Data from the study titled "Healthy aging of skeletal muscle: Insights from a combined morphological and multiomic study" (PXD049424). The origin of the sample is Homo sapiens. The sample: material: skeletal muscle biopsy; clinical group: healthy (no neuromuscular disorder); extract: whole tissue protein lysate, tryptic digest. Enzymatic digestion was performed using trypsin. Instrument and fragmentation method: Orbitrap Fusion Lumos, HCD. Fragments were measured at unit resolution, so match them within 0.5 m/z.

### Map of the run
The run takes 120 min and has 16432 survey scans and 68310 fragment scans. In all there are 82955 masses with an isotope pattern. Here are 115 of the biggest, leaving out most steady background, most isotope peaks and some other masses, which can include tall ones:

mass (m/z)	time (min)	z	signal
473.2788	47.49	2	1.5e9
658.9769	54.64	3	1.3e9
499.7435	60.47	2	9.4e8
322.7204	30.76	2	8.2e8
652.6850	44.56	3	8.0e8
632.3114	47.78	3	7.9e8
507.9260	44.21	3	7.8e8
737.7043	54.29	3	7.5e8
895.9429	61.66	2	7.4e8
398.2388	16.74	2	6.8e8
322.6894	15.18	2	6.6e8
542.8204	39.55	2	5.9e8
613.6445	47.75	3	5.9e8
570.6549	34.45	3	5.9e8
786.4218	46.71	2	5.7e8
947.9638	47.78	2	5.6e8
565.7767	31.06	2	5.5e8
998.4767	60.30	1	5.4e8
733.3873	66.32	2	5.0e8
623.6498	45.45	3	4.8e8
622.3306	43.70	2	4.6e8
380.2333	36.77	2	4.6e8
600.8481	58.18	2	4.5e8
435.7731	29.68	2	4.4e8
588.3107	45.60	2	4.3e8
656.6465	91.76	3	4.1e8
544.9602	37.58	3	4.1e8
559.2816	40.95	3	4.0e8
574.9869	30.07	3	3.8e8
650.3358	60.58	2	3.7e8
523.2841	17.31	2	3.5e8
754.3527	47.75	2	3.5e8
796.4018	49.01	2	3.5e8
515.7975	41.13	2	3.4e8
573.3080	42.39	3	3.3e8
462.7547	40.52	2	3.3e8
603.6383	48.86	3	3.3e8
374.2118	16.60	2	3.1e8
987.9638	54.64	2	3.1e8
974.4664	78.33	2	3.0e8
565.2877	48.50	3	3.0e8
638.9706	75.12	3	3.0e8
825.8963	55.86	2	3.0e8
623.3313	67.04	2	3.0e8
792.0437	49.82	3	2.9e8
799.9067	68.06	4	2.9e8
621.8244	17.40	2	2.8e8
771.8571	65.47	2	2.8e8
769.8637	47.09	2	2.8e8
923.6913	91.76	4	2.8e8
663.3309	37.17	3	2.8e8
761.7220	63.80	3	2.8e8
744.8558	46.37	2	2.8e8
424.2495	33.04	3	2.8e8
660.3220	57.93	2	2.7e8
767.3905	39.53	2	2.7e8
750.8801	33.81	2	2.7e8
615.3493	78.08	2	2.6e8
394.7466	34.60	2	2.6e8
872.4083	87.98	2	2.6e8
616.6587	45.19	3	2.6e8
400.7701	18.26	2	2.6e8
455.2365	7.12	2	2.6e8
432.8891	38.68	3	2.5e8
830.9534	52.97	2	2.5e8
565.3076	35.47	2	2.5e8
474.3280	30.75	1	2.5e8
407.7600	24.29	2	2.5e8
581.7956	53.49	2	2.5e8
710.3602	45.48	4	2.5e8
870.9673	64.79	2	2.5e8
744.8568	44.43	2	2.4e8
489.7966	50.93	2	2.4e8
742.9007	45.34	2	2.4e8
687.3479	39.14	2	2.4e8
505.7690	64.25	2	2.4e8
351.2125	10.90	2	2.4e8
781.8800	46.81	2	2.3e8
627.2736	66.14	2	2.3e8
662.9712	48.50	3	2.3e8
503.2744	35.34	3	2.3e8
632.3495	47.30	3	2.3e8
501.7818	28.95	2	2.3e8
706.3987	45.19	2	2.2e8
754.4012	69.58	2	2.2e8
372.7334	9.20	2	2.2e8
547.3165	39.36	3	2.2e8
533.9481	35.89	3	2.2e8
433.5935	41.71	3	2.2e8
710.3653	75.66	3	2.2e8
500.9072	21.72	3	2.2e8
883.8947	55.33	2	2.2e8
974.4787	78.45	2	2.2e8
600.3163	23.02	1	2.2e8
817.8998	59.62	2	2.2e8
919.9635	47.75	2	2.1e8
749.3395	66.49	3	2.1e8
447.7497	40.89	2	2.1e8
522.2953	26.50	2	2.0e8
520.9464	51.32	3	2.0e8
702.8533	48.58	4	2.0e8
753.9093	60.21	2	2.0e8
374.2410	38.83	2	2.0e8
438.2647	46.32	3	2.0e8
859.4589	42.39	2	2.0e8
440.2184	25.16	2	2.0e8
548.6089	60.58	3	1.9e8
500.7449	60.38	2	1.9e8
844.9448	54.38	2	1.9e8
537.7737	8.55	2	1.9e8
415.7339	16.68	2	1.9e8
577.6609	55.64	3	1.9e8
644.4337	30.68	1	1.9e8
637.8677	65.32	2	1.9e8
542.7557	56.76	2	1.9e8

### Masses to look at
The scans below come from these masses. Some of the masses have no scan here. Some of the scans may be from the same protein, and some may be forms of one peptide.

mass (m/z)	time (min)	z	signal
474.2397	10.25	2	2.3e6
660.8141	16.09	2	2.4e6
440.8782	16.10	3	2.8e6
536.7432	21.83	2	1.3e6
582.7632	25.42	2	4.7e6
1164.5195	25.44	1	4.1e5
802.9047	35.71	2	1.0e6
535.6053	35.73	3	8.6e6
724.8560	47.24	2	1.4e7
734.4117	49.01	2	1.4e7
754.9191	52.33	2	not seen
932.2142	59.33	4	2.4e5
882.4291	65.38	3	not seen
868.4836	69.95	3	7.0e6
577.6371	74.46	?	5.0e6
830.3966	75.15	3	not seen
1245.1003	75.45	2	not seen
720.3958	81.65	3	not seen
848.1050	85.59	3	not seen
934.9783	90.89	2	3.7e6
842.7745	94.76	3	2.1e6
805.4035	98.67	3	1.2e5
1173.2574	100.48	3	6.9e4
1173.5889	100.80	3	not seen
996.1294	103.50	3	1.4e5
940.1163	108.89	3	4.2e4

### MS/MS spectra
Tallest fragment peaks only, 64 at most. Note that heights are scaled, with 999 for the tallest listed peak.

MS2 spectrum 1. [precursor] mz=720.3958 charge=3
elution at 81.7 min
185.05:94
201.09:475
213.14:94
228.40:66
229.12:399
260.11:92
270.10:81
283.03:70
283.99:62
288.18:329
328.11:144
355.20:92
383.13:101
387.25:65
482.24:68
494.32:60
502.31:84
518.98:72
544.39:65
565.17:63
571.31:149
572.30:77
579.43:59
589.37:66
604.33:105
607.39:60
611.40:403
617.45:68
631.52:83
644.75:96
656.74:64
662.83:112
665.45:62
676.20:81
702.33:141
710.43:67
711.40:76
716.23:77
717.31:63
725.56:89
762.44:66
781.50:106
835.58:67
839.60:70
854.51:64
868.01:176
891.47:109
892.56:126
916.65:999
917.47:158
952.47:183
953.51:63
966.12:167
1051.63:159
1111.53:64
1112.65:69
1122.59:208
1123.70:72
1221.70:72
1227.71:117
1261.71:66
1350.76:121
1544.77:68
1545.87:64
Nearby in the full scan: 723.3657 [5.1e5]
Peptide: DIVPGDIVEVAVGD(-h2o)KVPADIR - fair
Source protein: Sarcoplasmic/endoplasmic reticulum calcium ATPase 1 (ATP2A1, O14983) (or a close relative), if the peptide is right
Fragment assignments: a2+ 201.09, b4++ 213.14, b2+ 229.12, y2-H2O+ 270.10, y2+ 288.18, b3+ 328.11, b5+ 482.24, y5+ 571.31, b12++ 604.33, y12++ 611.40, y13++ or y20-H2O+++ 676.20, b7+ 710.43, y14++ 725.56, y7-NH3+ or a8+ 781.50, y16++ 839.60, y17++ 868.01, y18++ 916.65, y9+ 952.47, y9+ iso1 953.51, y19++ 966.12, y10+ 1051.63, y11+ 1122.59, y11+ iso1 1123.70, y12+ 1221.70, y13+ 1350.76, y15-H2O+ 1544.77

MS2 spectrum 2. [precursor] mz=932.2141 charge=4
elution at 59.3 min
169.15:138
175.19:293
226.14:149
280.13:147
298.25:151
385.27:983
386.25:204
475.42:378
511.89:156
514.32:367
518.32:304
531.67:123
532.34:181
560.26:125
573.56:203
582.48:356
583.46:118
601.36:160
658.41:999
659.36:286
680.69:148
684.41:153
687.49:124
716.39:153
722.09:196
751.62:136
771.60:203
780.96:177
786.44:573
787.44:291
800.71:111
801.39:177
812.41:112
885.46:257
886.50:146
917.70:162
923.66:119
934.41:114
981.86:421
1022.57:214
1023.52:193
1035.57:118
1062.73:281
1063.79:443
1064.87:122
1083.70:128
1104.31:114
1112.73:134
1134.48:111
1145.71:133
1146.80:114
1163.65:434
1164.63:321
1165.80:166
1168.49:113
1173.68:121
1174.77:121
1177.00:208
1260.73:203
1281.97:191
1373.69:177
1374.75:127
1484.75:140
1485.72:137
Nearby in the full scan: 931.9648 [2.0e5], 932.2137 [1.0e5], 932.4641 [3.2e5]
Peptide: unassigned

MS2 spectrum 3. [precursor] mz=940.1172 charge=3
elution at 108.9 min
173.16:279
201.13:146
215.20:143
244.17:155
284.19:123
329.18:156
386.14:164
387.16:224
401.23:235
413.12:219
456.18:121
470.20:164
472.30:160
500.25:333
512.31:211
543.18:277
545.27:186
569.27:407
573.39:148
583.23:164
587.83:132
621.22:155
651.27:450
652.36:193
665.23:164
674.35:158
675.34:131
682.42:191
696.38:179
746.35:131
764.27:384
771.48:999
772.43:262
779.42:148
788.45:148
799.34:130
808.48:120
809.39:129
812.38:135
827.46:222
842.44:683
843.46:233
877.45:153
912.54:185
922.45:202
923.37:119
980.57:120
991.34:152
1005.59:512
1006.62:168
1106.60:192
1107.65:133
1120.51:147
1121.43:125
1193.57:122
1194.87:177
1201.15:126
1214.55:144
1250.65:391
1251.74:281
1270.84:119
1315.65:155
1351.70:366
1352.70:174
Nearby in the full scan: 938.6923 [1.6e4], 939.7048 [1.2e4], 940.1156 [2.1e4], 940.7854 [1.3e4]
Peptide: VDGDIC[+47.9847]LLNEFSITGSTYAPEGEVLK - tentative
Source protein: Sarcoplasmic/endoplasmic reticulum calcium ATPase 1 (ATP2A1, O14983), if the peptide is right
Fragment assignments: b2+ 215.20, a3+ 244.17, b4+ 387.16, a5+ 472.30, b5+ 500.25, y5+ 545.27, b6+ 651.27, b6+ iso1 652.36, y6+ 674.35, b7-H2O+ 746.35, b7+ 764.27, y7+ 771.48, y7+ iso1 772.43, y8+ 842.44, y8+ iso1 843.46, b8+ 877.45, b9+ 991.34, y9+ 1005.59, y9+ iso1 1006.62, y10+ 1106.60, y10+ iso1 1107.65, b10+ 1120.51, b10+ iso1 1121.43, y11+ 1193.57, y12+ 1250.65, y12+ iso1 1251.74, y13+ 1351.70, y13+ iso1 1352.70

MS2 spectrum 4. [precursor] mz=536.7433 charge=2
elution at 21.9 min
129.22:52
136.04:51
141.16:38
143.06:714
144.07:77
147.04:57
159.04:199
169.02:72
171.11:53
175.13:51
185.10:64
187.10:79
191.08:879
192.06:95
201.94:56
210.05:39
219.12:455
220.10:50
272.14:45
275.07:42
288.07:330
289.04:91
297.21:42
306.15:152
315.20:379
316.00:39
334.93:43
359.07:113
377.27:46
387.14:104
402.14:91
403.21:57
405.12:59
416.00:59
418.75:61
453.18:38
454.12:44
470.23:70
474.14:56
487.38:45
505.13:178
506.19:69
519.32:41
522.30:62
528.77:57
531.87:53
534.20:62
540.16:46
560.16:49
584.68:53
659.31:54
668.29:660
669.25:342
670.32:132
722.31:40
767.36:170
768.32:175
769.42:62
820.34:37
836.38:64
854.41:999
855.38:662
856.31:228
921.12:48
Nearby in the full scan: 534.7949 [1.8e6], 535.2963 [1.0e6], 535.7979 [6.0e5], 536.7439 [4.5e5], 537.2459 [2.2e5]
Peptide: SMSVYCSPAK - good
Source protein: Sarcoplasmic/endoplasmic reticulum calcium ATPase 1 (ATP2A1, O14983)
Fragment assignments: immonium Y 136.04, y1+ 147.04, a2+ 191.08, b2+ 219.12, b3-H2O+ 288.07, y3-H2O+ 297.21, b3+ 306.15, y3+ 315.20, a4+ 377.27, b4-H2O+ 387.14, y4+ 402.14, b4+ 405.12, y5+ 505.13, y5+ iso1 506.19, y6+ 668.29, y6+ iso1 669.25, y7+ 767.36, y8-H2O+ 836.38, y8+ 854.41

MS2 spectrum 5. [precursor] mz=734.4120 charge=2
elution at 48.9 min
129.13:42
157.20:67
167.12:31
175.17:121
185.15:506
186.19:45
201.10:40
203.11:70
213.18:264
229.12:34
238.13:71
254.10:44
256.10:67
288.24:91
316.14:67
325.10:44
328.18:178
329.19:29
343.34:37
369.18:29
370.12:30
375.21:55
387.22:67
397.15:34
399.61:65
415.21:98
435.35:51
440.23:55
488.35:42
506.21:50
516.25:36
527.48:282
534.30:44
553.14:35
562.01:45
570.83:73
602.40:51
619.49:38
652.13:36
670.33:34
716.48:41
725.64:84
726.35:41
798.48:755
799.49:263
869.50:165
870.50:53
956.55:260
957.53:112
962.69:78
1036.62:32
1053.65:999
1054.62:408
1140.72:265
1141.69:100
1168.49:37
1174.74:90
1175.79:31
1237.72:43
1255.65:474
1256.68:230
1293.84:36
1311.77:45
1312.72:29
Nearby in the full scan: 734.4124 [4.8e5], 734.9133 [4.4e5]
Peptide: VEVAVGDKVPADIR - fair; else VEVAVGDKVPADLR - speculative
I/L variants: identical fragment masses.
Source protein: Sarcoplasmic/endoplasmic reticulum calcium ATPase 1 (ATP2A1, O14983) (or a close relative)
Fragment assignments (best match): y1-H2O+ 157.20, y1+ 175.17, a2+ 201.10, b2+ 229.12, y2+ 288.24, b3+ 328.18, a6+ 527.48, y11++ 570.83, precursor-H2O++ 725.64, y7+ 798.48, y7+ iso1 799.49, a9+ 869.50, y11+ 1140.72, y11+ iso1 1141.69, b13+ 1293.84

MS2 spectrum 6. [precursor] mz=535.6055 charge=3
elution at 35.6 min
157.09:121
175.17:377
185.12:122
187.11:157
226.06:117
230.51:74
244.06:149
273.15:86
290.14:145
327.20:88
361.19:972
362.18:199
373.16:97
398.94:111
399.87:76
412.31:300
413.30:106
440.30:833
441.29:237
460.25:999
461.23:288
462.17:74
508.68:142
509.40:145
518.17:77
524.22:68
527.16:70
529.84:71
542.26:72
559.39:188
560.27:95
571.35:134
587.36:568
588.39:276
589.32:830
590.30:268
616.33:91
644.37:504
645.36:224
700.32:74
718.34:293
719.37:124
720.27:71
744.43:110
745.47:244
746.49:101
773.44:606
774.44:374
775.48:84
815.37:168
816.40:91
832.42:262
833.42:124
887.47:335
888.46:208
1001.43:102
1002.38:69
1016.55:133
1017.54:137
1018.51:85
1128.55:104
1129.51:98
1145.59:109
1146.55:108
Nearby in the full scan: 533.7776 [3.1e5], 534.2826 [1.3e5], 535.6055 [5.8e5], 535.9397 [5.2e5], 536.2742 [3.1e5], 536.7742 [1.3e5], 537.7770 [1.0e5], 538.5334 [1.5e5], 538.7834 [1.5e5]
Peptide: RIGIFGENEEVADR - firm
Source protein: Sarcoplasmic/endoplasmic reticulum calcium ATPase 1 (ATP2A1, O14983)
Fragment assignments: y1-H2O+ 157.09, y1+ 175.17, y4++ 230.51, y2-NH3+ 273.15, y2+ 290.14, b3+ 327.20, y3+ 361.19, y3+ iso1 362.18, a4+ 412.31, b4+ 440.30, b4+ iso1 441.29, y4+ 460.25, y4+ iso1 461.23, b9++ 508.68, precursor-H2O+++ 529.84, a5+ 559.39, b5+ 587.36, b5+ iso1 588.39, y5+ 589.32, y5+ iso1 590.30, b6+ 644.37, b6+ iso1 645.36, y6-H2O+ 700.32, y6+ 718.34, y6+ iso1 719.37, b7+ 773.44, b7+ iso1 774.44, y7-NH3+ 815.37, y7-NH3+ iso1 816.40, y7+ 832.42, y7+ iso1 833.42, b8+ 887.47, b8+ iso1 888.46, y9-NH3+ 1001.43, y9-NH3+ iso1 1002.38, b9+ 1016.55, b10-NH3+ 1128.55, b10+ 1145.59

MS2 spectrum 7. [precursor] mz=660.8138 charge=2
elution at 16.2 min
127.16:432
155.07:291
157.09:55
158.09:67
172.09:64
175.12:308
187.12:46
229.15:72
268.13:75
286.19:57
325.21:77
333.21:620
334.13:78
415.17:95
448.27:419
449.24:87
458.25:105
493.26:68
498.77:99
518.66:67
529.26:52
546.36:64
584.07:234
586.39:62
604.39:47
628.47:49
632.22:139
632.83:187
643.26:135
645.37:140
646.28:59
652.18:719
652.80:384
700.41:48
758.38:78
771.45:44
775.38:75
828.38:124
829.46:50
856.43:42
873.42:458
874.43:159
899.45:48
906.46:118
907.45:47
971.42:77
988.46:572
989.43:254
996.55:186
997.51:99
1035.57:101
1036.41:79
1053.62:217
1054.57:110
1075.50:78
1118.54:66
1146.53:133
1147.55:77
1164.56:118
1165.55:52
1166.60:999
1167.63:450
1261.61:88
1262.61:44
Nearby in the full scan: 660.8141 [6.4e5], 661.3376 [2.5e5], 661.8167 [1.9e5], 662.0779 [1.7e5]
Peptide: REEMVLDDSAR - firm
Source protein: Sarcoplasmic/endoplasmic reticulum calcium ATPase 1 (ATP2A1, O14983)
Fragment assignments: y1-H2O+ 157.09, y1-NH3+ 158.09, y1+ 175.12, y2-NH3+ 229.15, b2-H2O+ 268.13, b2+ 286.19, y3+ 333.21, b3+ 415.17, y4+ 448.27, y4+ iso1 449.24, b4-NH3+ 529.26, b5+ 645.37, b5+ iso1 646.28, precursor-H2O++ 652.18, y7+ 775.38, b7-NH3+ 856.43, b7+ 873.42, b7+ iso1 874.43, y8+ 906.46, y8+ iso1 907.45, b8-NH3+ 971.42, b8+ 988.46, b8+ iso1 989.43, y9+ 1035.57, y9+ iso1 1036.41, b9+ 1075.50, a10+ 1118.54, b10+ 1146.53, y10+ 1164.56, y10+ iso1 1165.55

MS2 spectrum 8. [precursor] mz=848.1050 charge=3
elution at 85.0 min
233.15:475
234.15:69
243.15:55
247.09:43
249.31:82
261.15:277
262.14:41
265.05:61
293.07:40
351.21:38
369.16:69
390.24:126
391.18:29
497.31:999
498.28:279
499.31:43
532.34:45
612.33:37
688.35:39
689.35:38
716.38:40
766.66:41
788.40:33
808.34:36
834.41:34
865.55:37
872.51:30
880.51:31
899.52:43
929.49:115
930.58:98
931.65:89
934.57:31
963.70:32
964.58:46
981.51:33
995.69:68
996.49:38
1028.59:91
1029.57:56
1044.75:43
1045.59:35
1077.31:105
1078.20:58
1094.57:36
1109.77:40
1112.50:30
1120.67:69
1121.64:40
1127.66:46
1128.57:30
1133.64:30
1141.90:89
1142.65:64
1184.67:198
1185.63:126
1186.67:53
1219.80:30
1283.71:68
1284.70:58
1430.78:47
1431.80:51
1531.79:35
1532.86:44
Peptide: FLEYETDLTFVGVVGM(ox)LDPPRK - firm
Source protein: Sarcoplasmic/endoplasmic reticulum calcium ATPase 1 (ATP2A1, O14983)
Fragment assignments: a2+ 233.15, b2-H2O+ 243.15, y4++ 249.31, b2+ 261.15, b3+ 390.24, b3+ iso1 391.18, y4+ 497.31, y4+ iso1 498.28, y5+ 612.33, y14++ 766.66, y7+ 872.51, y8+ 929.49, y18++ 995.69, y9+ 1028.59, y9+ iso1 1029.57, y19++ 1077.31, b9-H2O+ 1094.57, b9+ 1112.50, b20++ 1120.67, y10+ 1127.66, y10+ iso1 1128.57, y20++ 1141.90, y11+ 1184.67, y11+ iso1 1185.63, y12+ 1283.71, y12+ iso1 1284.70, y13+ 1430.78, y13+ iso1 1431.80, y14+ 1531.79

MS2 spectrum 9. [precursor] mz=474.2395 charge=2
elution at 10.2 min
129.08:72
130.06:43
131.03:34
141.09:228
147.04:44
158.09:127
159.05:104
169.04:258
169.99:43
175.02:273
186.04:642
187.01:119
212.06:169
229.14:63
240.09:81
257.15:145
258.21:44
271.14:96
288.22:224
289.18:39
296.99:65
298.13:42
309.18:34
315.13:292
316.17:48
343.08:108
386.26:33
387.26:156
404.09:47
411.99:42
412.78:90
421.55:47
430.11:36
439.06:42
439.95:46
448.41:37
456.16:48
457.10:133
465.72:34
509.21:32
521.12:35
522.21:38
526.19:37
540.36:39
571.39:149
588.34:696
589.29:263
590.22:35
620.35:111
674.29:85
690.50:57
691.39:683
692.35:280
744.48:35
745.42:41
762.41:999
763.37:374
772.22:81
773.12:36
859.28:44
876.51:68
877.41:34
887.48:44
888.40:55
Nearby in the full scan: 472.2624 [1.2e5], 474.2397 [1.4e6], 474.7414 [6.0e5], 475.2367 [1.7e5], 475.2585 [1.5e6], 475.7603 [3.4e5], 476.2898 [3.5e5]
Peptide: ANACNSVIR - good
Source protein: Sarcoplasmic/endoplasmic reticulum calcium ATPase 1 (ATP2A1, O14983)
Fragment assignments: a2+ or y1-NH3+ 158.09, b2-NH3+ 169.04, y1+ 175.02, b2+ 186.04, a3+ 229.14, b3-NH3+ 240.09, b3+ 257.15, y2-NH3+ 271.14, y2+ 288.22, b4-NH3+ 343.08, y3+ 387.26, b5-H2O+ 456.16, b5-NH3+ 457.10, y5-NH3+ 571.39, y5+ 588.34, y5+ iso1 589.29, y6-NH3+ 674.29, y6+ 691.39, y6+ iso1 692.35, y7-H2O+ 744.48, y7+ 762.41, y7+ iso1 763.37, y8+ 876.51, y8+ iso1 877.41

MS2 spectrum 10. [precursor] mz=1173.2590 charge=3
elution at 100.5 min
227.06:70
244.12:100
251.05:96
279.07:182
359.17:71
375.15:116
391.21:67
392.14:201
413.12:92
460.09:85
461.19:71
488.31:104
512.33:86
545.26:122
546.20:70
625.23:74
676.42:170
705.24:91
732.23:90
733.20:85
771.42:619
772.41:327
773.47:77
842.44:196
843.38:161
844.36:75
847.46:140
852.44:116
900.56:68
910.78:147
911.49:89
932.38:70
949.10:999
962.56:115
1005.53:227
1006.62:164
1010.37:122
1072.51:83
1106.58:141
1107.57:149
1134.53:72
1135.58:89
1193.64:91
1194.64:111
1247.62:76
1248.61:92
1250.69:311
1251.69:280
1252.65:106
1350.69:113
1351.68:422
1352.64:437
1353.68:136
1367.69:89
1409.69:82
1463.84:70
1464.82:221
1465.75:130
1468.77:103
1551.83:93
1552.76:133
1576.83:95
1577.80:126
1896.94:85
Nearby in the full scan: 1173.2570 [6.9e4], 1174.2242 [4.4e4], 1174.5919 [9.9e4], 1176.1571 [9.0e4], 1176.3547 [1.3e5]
Peptide: MFIIDKVDGDICLLNEFSITGSTYAPEGEVLK - good
Source protein: Sarcoplasmic/endoplasmic reticulum calcium ATPase 1 (ATP2A1, O14983)
Fragment assignments: a2+ 251.05, b2+ 279.07, y3+ 359.17, b6++ or b3-NH3+ 375.15, b3+ 392.14, y4+ 488.31, y5+ 545.26, y7+ 771.42, y7+ iso1 772.41, y8+ 842.44, b7+ 847.46, b16++ 910.78, b8+ 962.56, y9+ 1005.53, y9+ iso1 1006.62, y10+ 1106.58, y11+ 1193.64, b11+ 1247.62, b23-NH3++ or b23-H2O++ 1248.61, y12+ 1250.69, y12+ iso1 1251.69, b12+ 1350.69, y13+ 1351.68, y13+ iso1 1352.64, b13+ 1463.84, y14+ 1464.82, y14+ iso1 1465.75, y15+ 1551.83, b14+ 1576.83

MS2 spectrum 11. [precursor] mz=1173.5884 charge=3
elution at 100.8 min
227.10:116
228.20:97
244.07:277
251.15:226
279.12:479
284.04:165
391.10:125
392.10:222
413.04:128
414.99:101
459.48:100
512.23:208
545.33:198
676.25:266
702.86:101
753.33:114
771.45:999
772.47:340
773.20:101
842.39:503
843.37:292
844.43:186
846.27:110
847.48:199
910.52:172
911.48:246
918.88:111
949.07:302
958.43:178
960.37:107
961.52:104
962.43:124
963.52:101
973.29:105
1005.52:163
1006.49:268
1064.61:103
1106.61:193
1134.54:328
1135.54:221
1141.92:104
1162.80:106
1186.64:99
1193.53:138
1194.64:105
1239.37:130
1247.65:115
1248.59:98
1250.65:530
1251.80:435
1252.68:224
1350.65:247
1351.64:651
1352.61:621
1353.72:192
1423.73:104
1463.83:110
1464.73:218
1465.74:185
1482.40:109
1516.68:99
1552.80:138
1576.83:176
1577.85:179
Peptide: MFIIDKVDGDICLLNEFSITGSTYAPEGEVLK as its M+1 isotope - good
Source protein: Sarcoplasmic/endoplasmic reticulum calcium ATPase 1 (ATP2A1, O14983)
Fragment assignments: a2+ 251.15, b2+ 279.12, b3+ 392.10, y5+ 545.33, y13++ or b12++ 676.25, y7+ 771.45, y7+ iso1 772.47, y8+ 842.39, y8+ iso1 843.37, b7+ 847.48, b16++ 910.52, b8+ or y18-H2O++ 962.43, y9+ 1005.52, y10+ 1106.61, b10+ or b20++ 1134.54, y11+ 1193.53, y11+ iso1 1194.64, b11+ 1247.65, b11+ iso1 1248.59, y12+ 1250.65, y12+ iso1 1251.80, b12+ 1350.65, y13+ 1351.64, y13+ iso1 1352.61, b13+ 1463.83, y14+ 1464.73, y14+ iso1 1465.74, b14+ 1576.83, b14+ iso1 1577.85

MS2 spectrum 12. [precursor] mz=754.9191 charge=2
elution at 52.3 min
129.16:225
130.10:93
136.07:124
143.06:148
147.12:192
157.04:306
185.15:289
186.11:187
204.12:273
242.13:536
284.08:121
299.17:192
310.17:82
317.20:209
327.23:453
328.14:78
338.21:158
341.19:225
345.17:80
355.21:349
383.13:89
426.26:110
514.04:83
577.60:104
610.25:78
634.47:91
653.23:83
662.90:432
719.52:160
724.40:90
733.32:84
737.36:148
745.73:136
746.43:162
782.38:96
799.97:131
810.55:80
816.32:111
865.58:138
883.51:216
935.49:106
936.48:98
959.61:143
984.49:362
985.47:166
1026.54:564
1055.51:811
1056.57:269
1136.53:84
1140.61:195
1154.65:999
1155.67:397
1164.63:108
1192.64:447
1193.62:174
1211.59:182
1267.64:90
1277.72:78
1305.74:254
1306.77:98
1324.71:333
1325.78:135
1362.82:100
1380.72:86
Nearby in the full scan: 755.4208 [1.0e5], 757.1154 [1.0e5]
Peptide: ALGIVATTGVGTEIGK with a sodium ion in place of a proton (+21.982 Da); the site is not settled - good
Source protein: Sarcoplasmic/endoplasmic reticulum calcium ATPase 1 (ATP2A1, O14983)
Fragment assignments: y1-H2O+ 129.16, y1+ 147.12, a2+ 157.04, b2+ 185.15, y2+ 204.12, b3+ 242.13, y3-H2O+ 299.17, y3+ 317.20, a4+ 327.23, b4+ 355.21, a5+ 426.26, y13++ 634.47, y14++ 662.90, y15++ 719.52, precursor-H2O++ 745.73, y8+ 782.38, b10+ or y9+ 883.51, y10+ 984.49, y10+ iso1 985.47, y11+ 1055.51, y11+ iso1 1056.57, y12+ 1154.65, y12+ iso1 1155.67, a13+ 1164.63, b13+ 1192.64, b13+ iso1 1193.62, y13+ 1267.64, a14+ 1277.72, b14+ 1305.74, b14+ iso1 1306.77, y14+ 1324.71, y14+ iso1 1325.78, b15+ 1362.82

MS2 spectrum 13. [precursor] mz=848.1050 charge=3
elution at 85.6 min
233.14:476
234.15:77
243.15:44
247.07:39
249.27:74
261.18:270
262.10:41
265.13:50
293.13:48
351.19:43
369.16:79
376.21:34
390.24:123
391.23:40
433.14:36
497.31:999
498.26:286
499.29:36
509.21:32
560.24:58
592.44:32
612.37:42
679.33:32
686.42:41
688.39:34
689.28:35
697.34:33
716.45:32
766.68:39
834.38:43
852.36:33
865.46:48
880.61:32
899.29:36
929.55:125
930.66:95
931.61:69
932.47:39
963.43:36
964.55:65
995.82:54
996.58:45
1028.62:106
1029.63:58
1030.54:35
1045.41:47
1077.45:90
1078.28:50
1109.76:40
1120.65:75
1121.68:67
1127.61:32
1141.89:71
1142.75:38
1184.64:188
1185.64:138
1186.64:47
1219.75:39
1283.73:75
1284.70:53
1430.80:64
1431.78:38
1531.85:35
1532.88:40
The same precursor as scan 8. Shared peaks include that scan's y9+, y10+, y11+, y12+, y13+, y14+, y14++ and y19++.
Peptide: FLEYETDLTFVGVVGM(ox)LDPPRK - firm
Source protein: Sarcoplasmic/endoplasmic reticulum calcium ATPase 1 (ATP2A1, O14983)
Fragment assignments: a2+ 233.14, b2-H2O+ 243.15, y4++ 249.27, b2+ 261.18, b3+ 390.24, b3+ iso1 391.23, y4+ 497.31, y4+ iso1 498.26, y5+ 612.37, y14++ 766.68, y16++ 880.61, y8+ 929.55, y8+ iso1 930.66, y9+ 1028.62, y9+ iso1 1029.63, y19++ 1077.45, b20++ 1120.65, y10+ 1127.61, y11+ 1184.64, y11+ iso1 1185.64, y12+ 1283.73, y12+ iso1 1284.70, y13+ 1430.80, y13+ iso1 1431.78, y14+ 1531.85, y14+ iso1 1532.88

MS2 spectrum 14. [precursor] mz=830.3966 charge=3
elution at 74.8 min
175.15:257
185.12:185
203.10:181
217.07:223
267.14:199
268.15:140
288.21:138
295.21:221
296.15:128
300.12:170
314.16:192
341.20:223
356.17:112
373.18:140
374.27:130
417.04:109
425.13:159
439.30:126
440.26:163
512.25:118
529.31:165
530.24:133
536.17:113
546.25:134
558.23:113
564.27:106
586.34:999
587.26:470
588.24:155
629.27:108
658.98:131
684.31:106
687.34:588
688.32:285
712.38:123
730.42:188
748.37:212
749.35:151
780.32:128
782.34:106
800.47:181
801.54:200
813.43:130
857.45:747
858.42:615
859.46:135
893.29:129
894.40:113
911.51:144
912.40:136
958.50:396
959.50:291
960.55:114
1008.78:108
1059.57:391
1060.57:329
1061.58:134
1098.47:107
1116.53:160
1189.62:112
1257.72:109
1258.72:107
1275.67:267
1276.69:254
Peptide: TTEECLAYFGVSETTGLTPDQVK - good
Source protein: Sarcoplasmic/endoplasmic reticulum calcium ATPase 1 (ATP2A1, O14983)
Fragment assignments: a2+ 175.15, b2-H2O+ 185.12, b2+ 203.10, b3-H2O+ 314.16, y3+ 374.27, a5+ 536.17, b5-H2O+ 546.25, b5+ 564.27, y5+ 586.34, y5+ iso1 587.26, y6+ 687.34, y6+ iso1 688.32, b7+ 748.37, y7+ 800.47, y8+ 857.45, b8+ 911.51, y9+ 958.50, y9+ iso1 959.50, y10+ 1059.57, y10+ iso1 1060.57, y12+ 1275.67, y12+ iso1 1276.69

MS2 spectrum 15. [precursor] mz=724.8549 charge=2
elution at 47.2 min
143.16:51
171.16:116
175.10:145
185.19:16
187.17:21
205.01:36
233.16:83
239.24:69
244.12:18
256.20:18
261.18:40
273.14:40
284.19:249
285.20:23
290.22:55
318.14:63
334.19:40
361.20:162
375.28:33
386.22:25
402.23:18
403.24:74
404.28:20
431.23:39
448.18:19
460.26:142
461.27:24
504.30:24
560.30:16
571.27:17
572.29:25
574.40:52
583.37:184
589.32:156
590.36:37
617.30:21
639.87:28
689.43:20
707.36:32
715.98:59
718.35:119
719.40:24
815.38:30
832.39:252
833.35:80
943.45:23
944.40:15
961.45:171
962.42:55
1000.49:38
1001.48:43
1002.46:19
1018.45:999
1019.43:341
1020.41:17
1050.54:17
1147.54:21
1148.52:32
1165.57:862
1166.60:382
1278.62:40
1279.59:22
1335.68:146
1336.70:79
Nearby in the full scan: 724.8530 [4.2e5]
Against scan 6, the neutral mass is about 156.10 Da lighter. The peaks in common include that scan's y1+, y2+, y3+, y4+, y5+, y6+ and y7+. Moved by the same mass: scan 6's b3+ to 171.16 (b2+ here), b4+ to 284.19 (b3+ here), b5+ to 431.23 (b4+ here), b7+ to 617.30 (b6+ here).
Peptide: IGIFGENEEVADR - firm
Source protein: Sarcoplasmic/endoplasmic reticulum calcium ATPase 1 (ATP2A1, O14983)
Fragment assignments: a2+ 143.16, b2+ 171.16, y1+ 175.10, a3+ 256.20, y2-NH3+ 273.14, b3+ 284.19, y2+ 290.22, y3+ 361.20, a4+ 403.24, b4+ 431.23, y4+ 460.26, y4+ iso1 461.27, y5-H2O+ 571.27, y5-NH3+ 572.29, y10++ 583.37, y5+ 589.32, y5+ iso1 590.36, b6+ 617.30, y11++ 639.87, precursor-H2O++ 715.98, y6+ 718.35, y6+ iso1 719.40, y7-NH3+ 815.38, y7+ 832.39, y7+ iso1 833.35, y8-H2O+ 943.45, y8+ 961.45, y8+ iso1 962.42, y9-H2O+ 1000.49, y9-NH3+ 1001.48, y9-NH3+ iso1 1002.46, y9+ 1018.45, y9+ iso1 1019.43, y10-H2O+ 1147.54, y10-NH3+ 1148.52, y10+ 1165.57, y10+ iso1 1166.60, y11+ 1278.62, y11+ iso1 1279.59, y12+ 1335.68, y12+ iso1 1336.70

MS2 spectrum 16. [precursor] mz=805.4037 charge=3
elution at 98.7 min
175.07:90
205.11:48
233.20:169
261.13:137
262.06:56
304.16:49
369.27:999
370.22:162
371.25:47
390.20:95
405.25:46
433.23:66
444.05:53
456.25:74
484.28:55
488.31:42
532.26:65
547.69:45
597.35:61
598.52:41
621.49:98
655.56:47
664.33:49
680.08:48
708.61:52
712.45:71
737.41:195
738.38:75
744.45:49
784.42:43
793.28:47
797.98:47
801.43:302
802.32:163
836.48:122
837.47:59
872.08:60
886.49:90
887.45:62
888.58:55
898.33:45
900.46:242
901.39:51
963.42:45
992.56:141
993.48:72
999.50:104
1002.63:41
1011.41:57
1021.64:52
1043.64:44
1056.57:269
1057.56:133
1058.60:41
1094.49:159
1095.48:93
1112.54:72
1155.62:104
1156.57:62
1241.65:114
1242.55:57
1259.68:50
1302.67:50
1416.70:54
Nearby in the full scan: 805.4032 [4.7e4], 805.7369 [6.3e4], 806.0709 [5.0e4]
Against scan 8, the neutral mass is about 128.10 Da lighter. The peaks in common include that scan's b2+, b3+ and b9+. Moved by the same mass: scan 8's y4+ to 369.27 (y3+ here), y5+ to 484.28 (y4+ here), y7+ to 744.45 (y6+ here), y8+ to 801.43 (y7+ here), y9+ to 900.46 (y8+ here).
Peptide: FLEYETDLTFVGVVGM(ox)LDPPR - firm
Source protein: Sarcoplasmic/endoplasmic reticulum calcium ATPase 1 (ATP2A1, O14983)
Fragment assignments: y1+ 175.07, a2+ 233.20, b2+ 261.13, y3+ 369.27, y3+ iso1 370.22, b3+ 390.20, y4+ 484.28, y5+ 597.35, b10-H2O++ 621.49, b5-H2O+ 664.33, y6+ 744.45, y7-NH3+ 784.42, y7+ 801.43, y7+ iso1 802.32, b7+ 898.33, y8+ 900.46, y8+ iso1 901.39, y9+ 999.50, b8+ 1011.41, y10+ 1056.57, y10+ iso1 1057.56, b9-H2O+ 1094.49, b9-H2O+ iso1 1095.48, b9+ 1112.54, y11+ 1155.62, y11+ iso1 1156.57, b10-H2O+ 1241.65, b10-H2O+ iso1 1242.55, b10+ 1259.68, y12+ 1302.67

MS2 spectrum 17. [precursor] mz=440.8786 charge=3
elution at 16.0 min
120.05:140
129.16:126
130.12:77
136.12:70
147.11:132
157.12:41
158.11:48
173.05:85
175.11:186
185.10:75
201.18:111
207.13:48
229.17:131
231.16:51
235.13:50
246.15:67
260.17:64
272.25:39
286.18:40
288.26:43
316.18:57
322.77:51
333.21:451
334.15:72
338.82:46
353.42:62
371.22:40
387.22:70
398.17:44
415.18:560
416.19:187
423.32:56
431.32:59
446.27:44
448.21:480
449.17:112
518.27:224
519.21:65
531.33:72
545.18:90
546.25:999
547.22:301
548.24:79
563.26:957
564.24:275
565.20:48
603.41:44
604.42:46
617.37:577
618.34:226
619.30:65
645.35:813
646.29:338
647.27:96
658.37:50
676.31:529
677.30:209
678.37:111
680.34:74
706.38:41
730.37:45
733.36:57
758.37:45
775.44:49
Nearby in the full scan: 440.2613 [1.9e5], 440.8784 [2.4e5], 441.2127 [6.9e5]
Same neutral mass as scan 7, at another charge and at about the same time. Recurring here: that scan's b2+, b3+, b5+, y1+, y3+, y4+ and y7+.
Peptide: REEMVLDDSAR - firm
Source protein: Sarcoplasmic/endoplasmic reticulum calcium ATPase 1 (ATP2A1, O14983)
Fragment assignments: a1+ 129.16, y1-H2O+ 157.12, y1+ 175.11, y2-NH3+ 229.17, y2+ 246.15, b2+ 286.18, y3-NH3+ 316.18, y3+ 333.21, y6++ 338.82, a3+ 387.22, b3-NH3+ 398.17, b3+ 415.18, b3+ iso1 416.19, y4+ 448.21, y4+ iso1 449.17, y9++ or a4+ 518.27, b4+ 546.25, b4+ iso1 547.22, y5+ 563.26, y5+ iso1 564.24, b5+ 645.35, b5+ iso1 646.29, y6+ 676.31, y6+ iso1 677.30, b6+ 758.37, y7+ 775.44

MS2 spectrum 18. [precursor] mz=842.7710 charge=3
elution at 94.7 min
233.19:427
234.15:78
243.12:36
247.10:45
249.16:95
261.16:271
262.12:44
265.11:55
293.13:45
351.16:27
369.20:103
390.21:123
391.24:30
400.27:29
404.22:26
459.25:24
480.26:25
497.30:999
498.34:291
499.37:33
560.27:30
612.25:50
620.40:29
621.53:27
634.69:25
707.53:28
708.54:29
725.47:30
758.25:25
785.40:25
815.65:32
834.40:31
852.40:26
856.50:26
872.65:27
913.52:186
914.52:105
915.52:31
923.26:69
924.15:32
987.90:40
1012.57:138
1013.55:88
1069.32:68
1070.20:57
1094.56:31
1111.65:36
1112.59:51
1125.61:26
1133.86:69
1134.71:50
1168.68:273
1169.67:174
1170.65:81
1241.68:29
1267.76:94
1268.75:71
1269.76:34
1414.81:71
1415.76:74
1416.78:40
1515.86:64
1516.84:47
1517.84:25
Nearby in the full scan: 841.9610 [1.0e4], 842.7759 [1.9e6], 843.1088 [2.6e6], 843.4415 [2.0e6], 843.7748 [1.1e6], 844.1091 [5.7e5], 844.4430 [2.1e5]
Relative to scan 8, this peptide measures about 16.00 Da lighter. Recurring here: that scan's b2+, b3+, y4+, y4++ and y5+. Shifted by that mass: that scan's y7+ to 856.50, y8+ to 913.52, y9+ to 1012.57, y10+ to 1111.65, y11+ to 1168.68.
Peptide: FLEYETDLTFVGVVGMLDPPRK - firm
Source protein: Sarcoplasmic/endoplasmic reticulum calcium ATPase 1 (ATP2A1, O14983)
Fragment assignments: a2+ 233.19, b2-H2O+ 243.12, y4++ 249.16, b2+ 261.16, b3+ 390.21, b3+ iso1 391.24, y3+ 400.27, y4+ 497.30, y4+ iso1 498.34, y5+ 612.25, y6+ 725.47, y7+ 856.50, y16++ 872.65, y8+ 913.52, y8+ iso1 914.52, y17++ 923.26, y9+ 1012.57, y9+ iso1 1013.55, y19++ 1069.32, y10+ 1111.65, y11+ 1168.68, y11+ iso1 1169.67, b10-H2O+ 1241.68, y12+ 1267.76, y12+ iso1 1268.75, y13+ 1414.81, b12+ 1415.76, b12+ iso1 1416.78, y14+ 1515.86, y14+ iso1 1516.84

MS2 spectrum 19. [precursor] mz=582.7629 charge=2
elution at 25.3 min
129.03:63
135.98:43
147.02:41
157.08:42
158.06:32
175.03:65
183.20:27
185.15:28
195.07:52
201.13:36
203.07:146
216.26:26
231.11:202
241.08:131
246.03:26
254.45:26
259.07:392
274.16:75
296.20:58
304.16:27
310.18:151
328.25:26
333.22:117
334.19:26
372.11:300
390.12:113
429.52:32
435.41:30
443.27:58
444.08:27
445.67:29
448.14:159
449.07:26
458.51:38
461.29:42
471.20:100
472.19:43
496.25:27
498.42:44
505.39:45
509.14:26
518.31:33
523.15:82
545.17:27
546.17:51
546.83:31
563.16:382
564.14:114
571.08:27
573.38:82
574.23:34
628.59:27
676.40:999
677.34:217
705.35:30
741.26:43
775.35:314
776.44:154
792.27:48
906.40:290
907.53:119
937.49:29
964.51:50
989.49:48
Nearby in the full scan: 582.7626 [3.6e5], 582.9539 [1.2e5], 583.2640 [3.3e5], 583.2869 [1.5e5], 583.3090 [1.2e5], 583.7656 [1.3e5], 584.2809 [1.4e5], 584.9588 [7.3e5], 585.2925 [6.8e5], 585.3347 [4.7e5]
Against scan 7, this peptide measures about 156.10 Da lighter. Shared peaks include that scan's y1+, y3+, y4+, y7+ and y8+. Shifted by that mass: scan 7's b3+ to 259.07 (b2+ here).
Peptide: EEMVLDDSAR - firm
Source protein: Sarcoplasmic/endoplasmic reticulum calcium ATPase 1 (ATP2A1, O14983)
Fragment assignments: y1-H2O+ 157.08, y1+ 175.03, a2+ 231.11, b2-H2O+ 241.08, y2+ 246.03, b2+ 259.07, y3+ 333.22, b3-H2O+ 372.11, b3+ 390.12, y4+ 448.14, y4+ iso1 449.07, a4+ 461.29, b4-H2O+ 471.20, b4-H2O+ iso1 472.19, y5-H2O+ 545.17, y5-NH3+ 546.17, y5+ 563.16, y5+ iso1 564.14, y6+ 676.40, y6+ iso1 677.34, y7+ 775.35, y7+ iso1 776.44, y8+ 906.40, y8+ iso1 907.53

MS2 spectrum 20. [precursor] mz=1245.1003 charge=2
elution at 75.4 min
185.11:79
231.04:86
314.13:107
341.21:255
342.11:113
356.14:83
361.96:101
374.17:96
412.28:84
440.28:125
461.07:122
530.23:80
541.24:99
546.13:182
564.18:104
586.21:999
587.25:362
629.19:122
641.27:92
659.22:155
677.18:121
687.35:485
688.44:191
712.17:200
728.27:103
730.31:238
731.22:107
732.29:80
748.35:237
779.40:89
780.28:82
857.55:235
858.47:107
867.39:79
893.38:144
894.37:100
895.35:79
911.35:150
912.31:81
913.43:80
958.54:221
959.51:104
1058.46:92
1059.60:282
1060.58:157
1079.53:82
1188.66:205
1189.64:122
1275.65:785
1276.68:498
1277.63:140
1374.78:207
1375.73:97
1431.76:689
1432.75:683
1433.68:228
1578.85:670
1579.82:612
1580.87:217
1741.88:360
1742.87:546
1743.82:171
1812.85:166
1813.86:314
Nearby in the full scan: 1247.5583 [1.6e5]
The same neutral mass as scan 14, at another charge. The peaks in common include scan 14's b8+, y3+, y5+, y6+, y8+, y9+, y10+ and y12+.
Peptide: TTEECLAYFGVSETTGLTPDQVK - good
Source protein: Sarcoplasmic/endoplasmic reticulum calcium ATPase 1 (ATP2A1, O14983)
Fragment assignments: b2-H2O+ 185.11, b3-H2O+ 314.13, y3+ 374.17, b4+ 461.07, b5-H2O+ 546.13, b5+ 564.18, y5+ 586.21, y5+ iso1 587.25, b6-H2O+ 659.22, b6+ 677.18, y6+ 687.35, y6+ iso1 688.44, b7-H2O+ 730.31, b7-H2O+ iso1 731.22, b7+ 748.35, y8+ 857.55, y8+ iso1 858.47, b8-H2O+ 893.38, b8-H2O+ iso1 894.37, b8+ 911.35, b8+ iso1 912.31, y9+ 958.54, y9+ iso1 959.51, b9+ 1058.46, y10+ 1059.60, y10+ iso1 1060.58, y20++ 1079.53, y11+ 1188.66, y11+ iso1 1189.64, y12+ 1275.65, y12+ iso1 1276.68, y13+ 1374.78, y13+ iso1 1375.73, y14+ 1431.76, y14+ iso1 1432.75, y15+ 1578.85, y15+ iso1 1579.82, y16+ 1741.88, y17+ 1812.85

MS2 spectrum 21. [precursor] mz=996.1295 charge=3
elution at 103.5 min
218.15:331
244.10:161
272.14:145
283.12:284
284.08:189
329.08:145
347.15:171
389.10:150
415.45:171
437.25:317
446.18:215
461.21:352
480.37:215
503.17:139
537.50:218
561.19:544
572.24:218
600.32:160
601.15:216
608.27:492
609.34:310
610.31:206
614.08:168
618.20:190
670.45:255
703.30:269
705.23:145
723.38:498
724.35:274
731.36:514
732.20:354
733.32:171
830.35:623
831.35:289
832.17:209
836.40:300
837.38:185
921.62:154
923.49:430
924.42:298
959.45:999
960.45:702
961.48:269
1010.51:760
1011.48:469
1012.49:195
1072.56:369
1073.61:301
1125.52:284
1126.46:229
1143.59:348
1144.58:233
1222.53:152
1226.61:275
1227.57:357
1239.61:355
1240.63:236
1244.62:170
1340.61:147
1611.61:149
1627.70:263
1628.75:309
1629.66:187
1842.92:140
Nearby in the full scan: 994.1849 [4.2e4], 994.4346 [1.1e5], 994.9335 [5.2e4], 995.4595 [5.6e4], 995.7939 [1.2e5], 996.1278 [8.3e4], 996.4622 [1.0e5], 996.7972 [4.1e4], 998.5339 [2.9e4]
Peptide: PGQYDGLVELATICALCNDSSLDFNEAK - good
Source protein: Sarcoplasmic/endoplasmic reticulum calcium ATPase 1 (ATP2A1, O14983)
Fragment assignments: y2+ 218.15, b3+ 283.12, y3+ 347.15, b4+ 446.18, y4+ 461.21, b9++ 480.37, b5+ 561.19, b6-H2O+ 600.32, b6-NH3+ 601.15, y5+ 608.27, b6+ 618.20, a7+ 703.30, y6-H2O+ 705.23, y6+ 723.38, y6+ iso1 724.35, b7+ 731.36, b8+ 830.35, b8+ iso1 831.35, y7+ 836.40, y7+ iso1 837.38, y8+ 923.49, y8+ iso1 924.42, b9+ 959.45, b9+ iso1 960.45, y9+ 1010.51, y9+ iso1 1011.48, b10+ 1072.56, b10+ iso1 1073.61, y10+ 1125.52, y10+ iso1 1126.46, b11+ 1143.59, b11+ iso1 1144.58, y11-NH3+ 1222.53, b12-H2O+ 1226.61, b12-NH3+ 1227.57, y11+ 1239.61, y11+ iso1 1240.63, b12+ 1244.62, b13-NH3+ 1340.61

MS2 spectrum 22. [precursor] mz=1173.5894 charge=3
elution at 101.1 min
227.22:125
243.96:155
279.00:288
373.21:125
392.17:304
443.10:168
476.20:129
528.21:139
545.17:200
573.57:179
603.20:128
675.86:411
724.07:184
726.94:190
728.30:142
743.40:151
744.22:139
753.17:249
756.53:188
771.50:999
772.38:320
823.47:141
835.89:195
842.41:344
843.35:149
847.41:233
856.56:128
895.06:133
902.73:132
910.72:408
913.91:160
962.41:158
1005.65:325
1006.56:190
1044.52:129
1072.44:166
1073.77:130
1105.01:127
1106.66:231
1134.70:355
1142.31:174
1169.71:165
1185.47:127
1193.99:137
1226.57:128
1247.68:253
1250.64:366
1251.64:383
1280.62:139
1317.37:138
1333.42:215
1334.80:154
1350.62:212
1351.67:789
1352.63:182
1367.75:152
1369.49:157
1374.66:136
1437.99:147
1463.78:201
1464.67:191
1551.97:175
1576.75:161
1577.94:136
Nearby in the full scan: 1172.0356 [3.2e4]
Peptide: MFIIDKVDGDICLLNEFSITGSTYAPEGEVLK as its M+1 isotope - good
Source protein: Sarcoplasmic/endoplasmic reticulum calcium ATPase 1 (ATP2A1, O14983)
Fragment assignments: b2+ 279.00, b3+ 392.17, y5-NH3+ 528.21, y5+ 545.17, b12++ 675.86, y7+ 771.50, y7+ iso1 772.38, y8+ 842.41, y8+ iso1 843.35, b7+ 847.41, b16++ 910.72, b8+ 962.41, y9+ 1005.65, y9+ iso1 1006.56, y10+ 1106.66, b20++ or b10+ 1134.70, b11+ 1247.68, y12+ 1250.64, b12+ 1350.62, y13+ 1351.67, y13+ iso1 1352.63, b25++ 1374.66, b13+ 1463.78, y15+ 1551.97, b14+ 1576.75, b14+ iso1 1577.94

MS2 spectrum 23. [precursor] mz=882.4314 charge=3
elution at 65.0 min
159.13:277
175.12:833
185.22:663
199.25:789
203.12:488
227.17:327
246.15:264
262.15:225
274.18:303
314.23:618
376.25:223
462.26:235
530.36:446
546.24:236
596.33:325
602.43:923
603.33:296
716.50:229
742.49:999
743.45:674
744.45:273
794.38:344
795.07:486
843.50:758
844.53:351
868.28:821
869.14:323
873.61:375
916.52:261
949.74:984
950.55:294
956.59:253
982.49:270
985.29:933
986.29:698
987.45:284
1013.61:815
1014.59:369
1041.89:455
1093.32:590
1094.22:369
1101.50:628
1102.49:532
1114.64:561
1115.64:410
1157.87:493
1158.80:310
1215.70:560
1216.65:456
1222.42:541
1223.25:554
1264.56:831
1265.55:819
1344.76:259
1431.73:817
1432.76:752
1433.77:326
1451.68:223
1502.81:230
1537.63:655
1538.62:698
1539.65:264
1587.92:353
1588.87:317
Against scan 20, this peptide measures about 156.09 Da heavier. Moved by the same mass: that scan's y3+ to 530.36 (y4+ here), y5+ to 742.49 (y6+ here), y6+ to 843.50 (y7+ here), y8+ to 1013.61 (y9+ here), y9+ to 1114.64 (y10+ here).
Peptide: TTEECLAYFGVSETTGLTPDQVKR - good
Source protein: Sarcoplasmic/endoplasmic reticulum calcium ATPase 1 (ATP2A1, O14983)
Fragment assignments: y1+ 175.12, b2+ 203.12, y4+ 530.36, b5-H2O+ 546.24, y13++ 716.50, y6+ 742.49, y15++ 794.38, y7+ 843.50, y7+ iso1 844.53, y16++ 868.28, y17++ 949.74, y8+ 956.59, y18++ 985.29, y9+ 1013.61, y9+ iso1 1014.59, y19++ 1041.89, y20++ 1093.32, y10+ 1114.64, y10+ iso1 1115.64, y21++ 1157.87, y11+ 1215.70, y11+ iso1 1216.65, y22++ 1222.42, y12+ 1344.76, y13+ 1431.73, y13+ iso1 1432.76, y15+ 1587.92, y15+ iso1 1588.87

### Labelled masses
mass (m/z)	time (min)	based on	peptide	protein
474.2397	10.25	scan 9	ANACNSVIR	ATP2A1
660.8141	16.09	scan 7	REEMVLDDSAR	ATP2A1
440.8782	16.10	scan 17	REEMVLDDSAR	ATP2A1
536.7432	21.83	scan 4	SMSVYCSPAK	ATP2A1
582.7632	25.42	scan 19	EEMVLDDSAR	ATP2A1
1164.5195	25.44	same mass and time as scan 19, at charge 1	EEMVLDDSAR	ATP2A1
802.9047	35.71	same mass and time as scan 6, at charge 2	RIGIFGENEEVADR	ATP2A1
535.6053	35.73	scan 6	RIGIFGENEEVADR	ATP2A1
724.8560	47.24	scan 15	IGIFGENEEVADR	ATP2A1
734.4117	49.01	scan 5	VEVAVGDKVPADIR (I or L uncertain)	ATP2A1 (or a close relative)
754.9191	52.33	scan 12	ALGIVATTGVGTEIGK + a sodium ion in place of a proton (+21.982 Da) (site open)	ATP2A1
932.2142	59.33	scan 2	not assigned	-
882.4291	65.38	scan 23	TTEECLAYFGVSETTGLTPDQVKR	ATP2A1
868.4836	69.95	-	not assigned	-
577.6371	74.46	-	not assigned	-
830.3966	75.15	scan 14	TTEECLAYFGVSETTGLTPDQVK	ATP2A1
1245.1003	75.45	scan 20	TTEECLAYFGVSETTGLTPDQVK	ATP2A1
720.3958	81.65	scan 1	DIVPGDIVEVAVGD(-h2o)KVPADIR (uncertain)	ATP2A1 (or a close relative), if the peptide is right
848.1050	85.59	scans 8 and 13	FLEYETDLTFVGVVGM(ox)LDPPRK	ATP2A1
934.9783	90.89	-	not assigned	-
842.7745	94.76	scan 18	FLEYETDLTFVGVVGMLDPPRK	ATP2A1
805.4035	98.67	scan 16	FLEYETDLTFVGVVGM(ox)LDPPR	ATP2A1
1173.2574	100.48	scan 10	MFIIDKVDGDICLLNEFSITGSTYAPEGEVLK	ATP2A1
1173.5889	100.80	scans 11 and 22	MFIIDKVDGDICLLNEFSITGSTYAPEGEVLK as its M+1 isotope	ATP2A1
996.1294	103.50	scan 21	PGQYDGLVELATICALCNDSSLDFNEAK	ATP2A1
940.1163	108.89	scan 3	VDGDIC[+47.9847]LLNEFSITGSTYAPEGEVLK (only a guess)	ATP2A1, if the peptide is right

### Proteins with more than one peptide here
- Scans 4, 5, 6, 7, 8, 9, 10, 11, 12, 13, 14, 15, 16, 17, 18, 19, 20, 21, 22 and 23: 14 peptides of Sarcoplasmic/endoplasmic reticulum calcium ATPase 1 (ATP2A1, O14983). These scans cover residues 8-31, 151-164, 219-234, 366-397, 404-431, 468-476, 493-502, 573-605 and 638-651 of its 1001 residues. 1 of the peptides could also come from a close relative. Scans 1 and 3 may belong here too.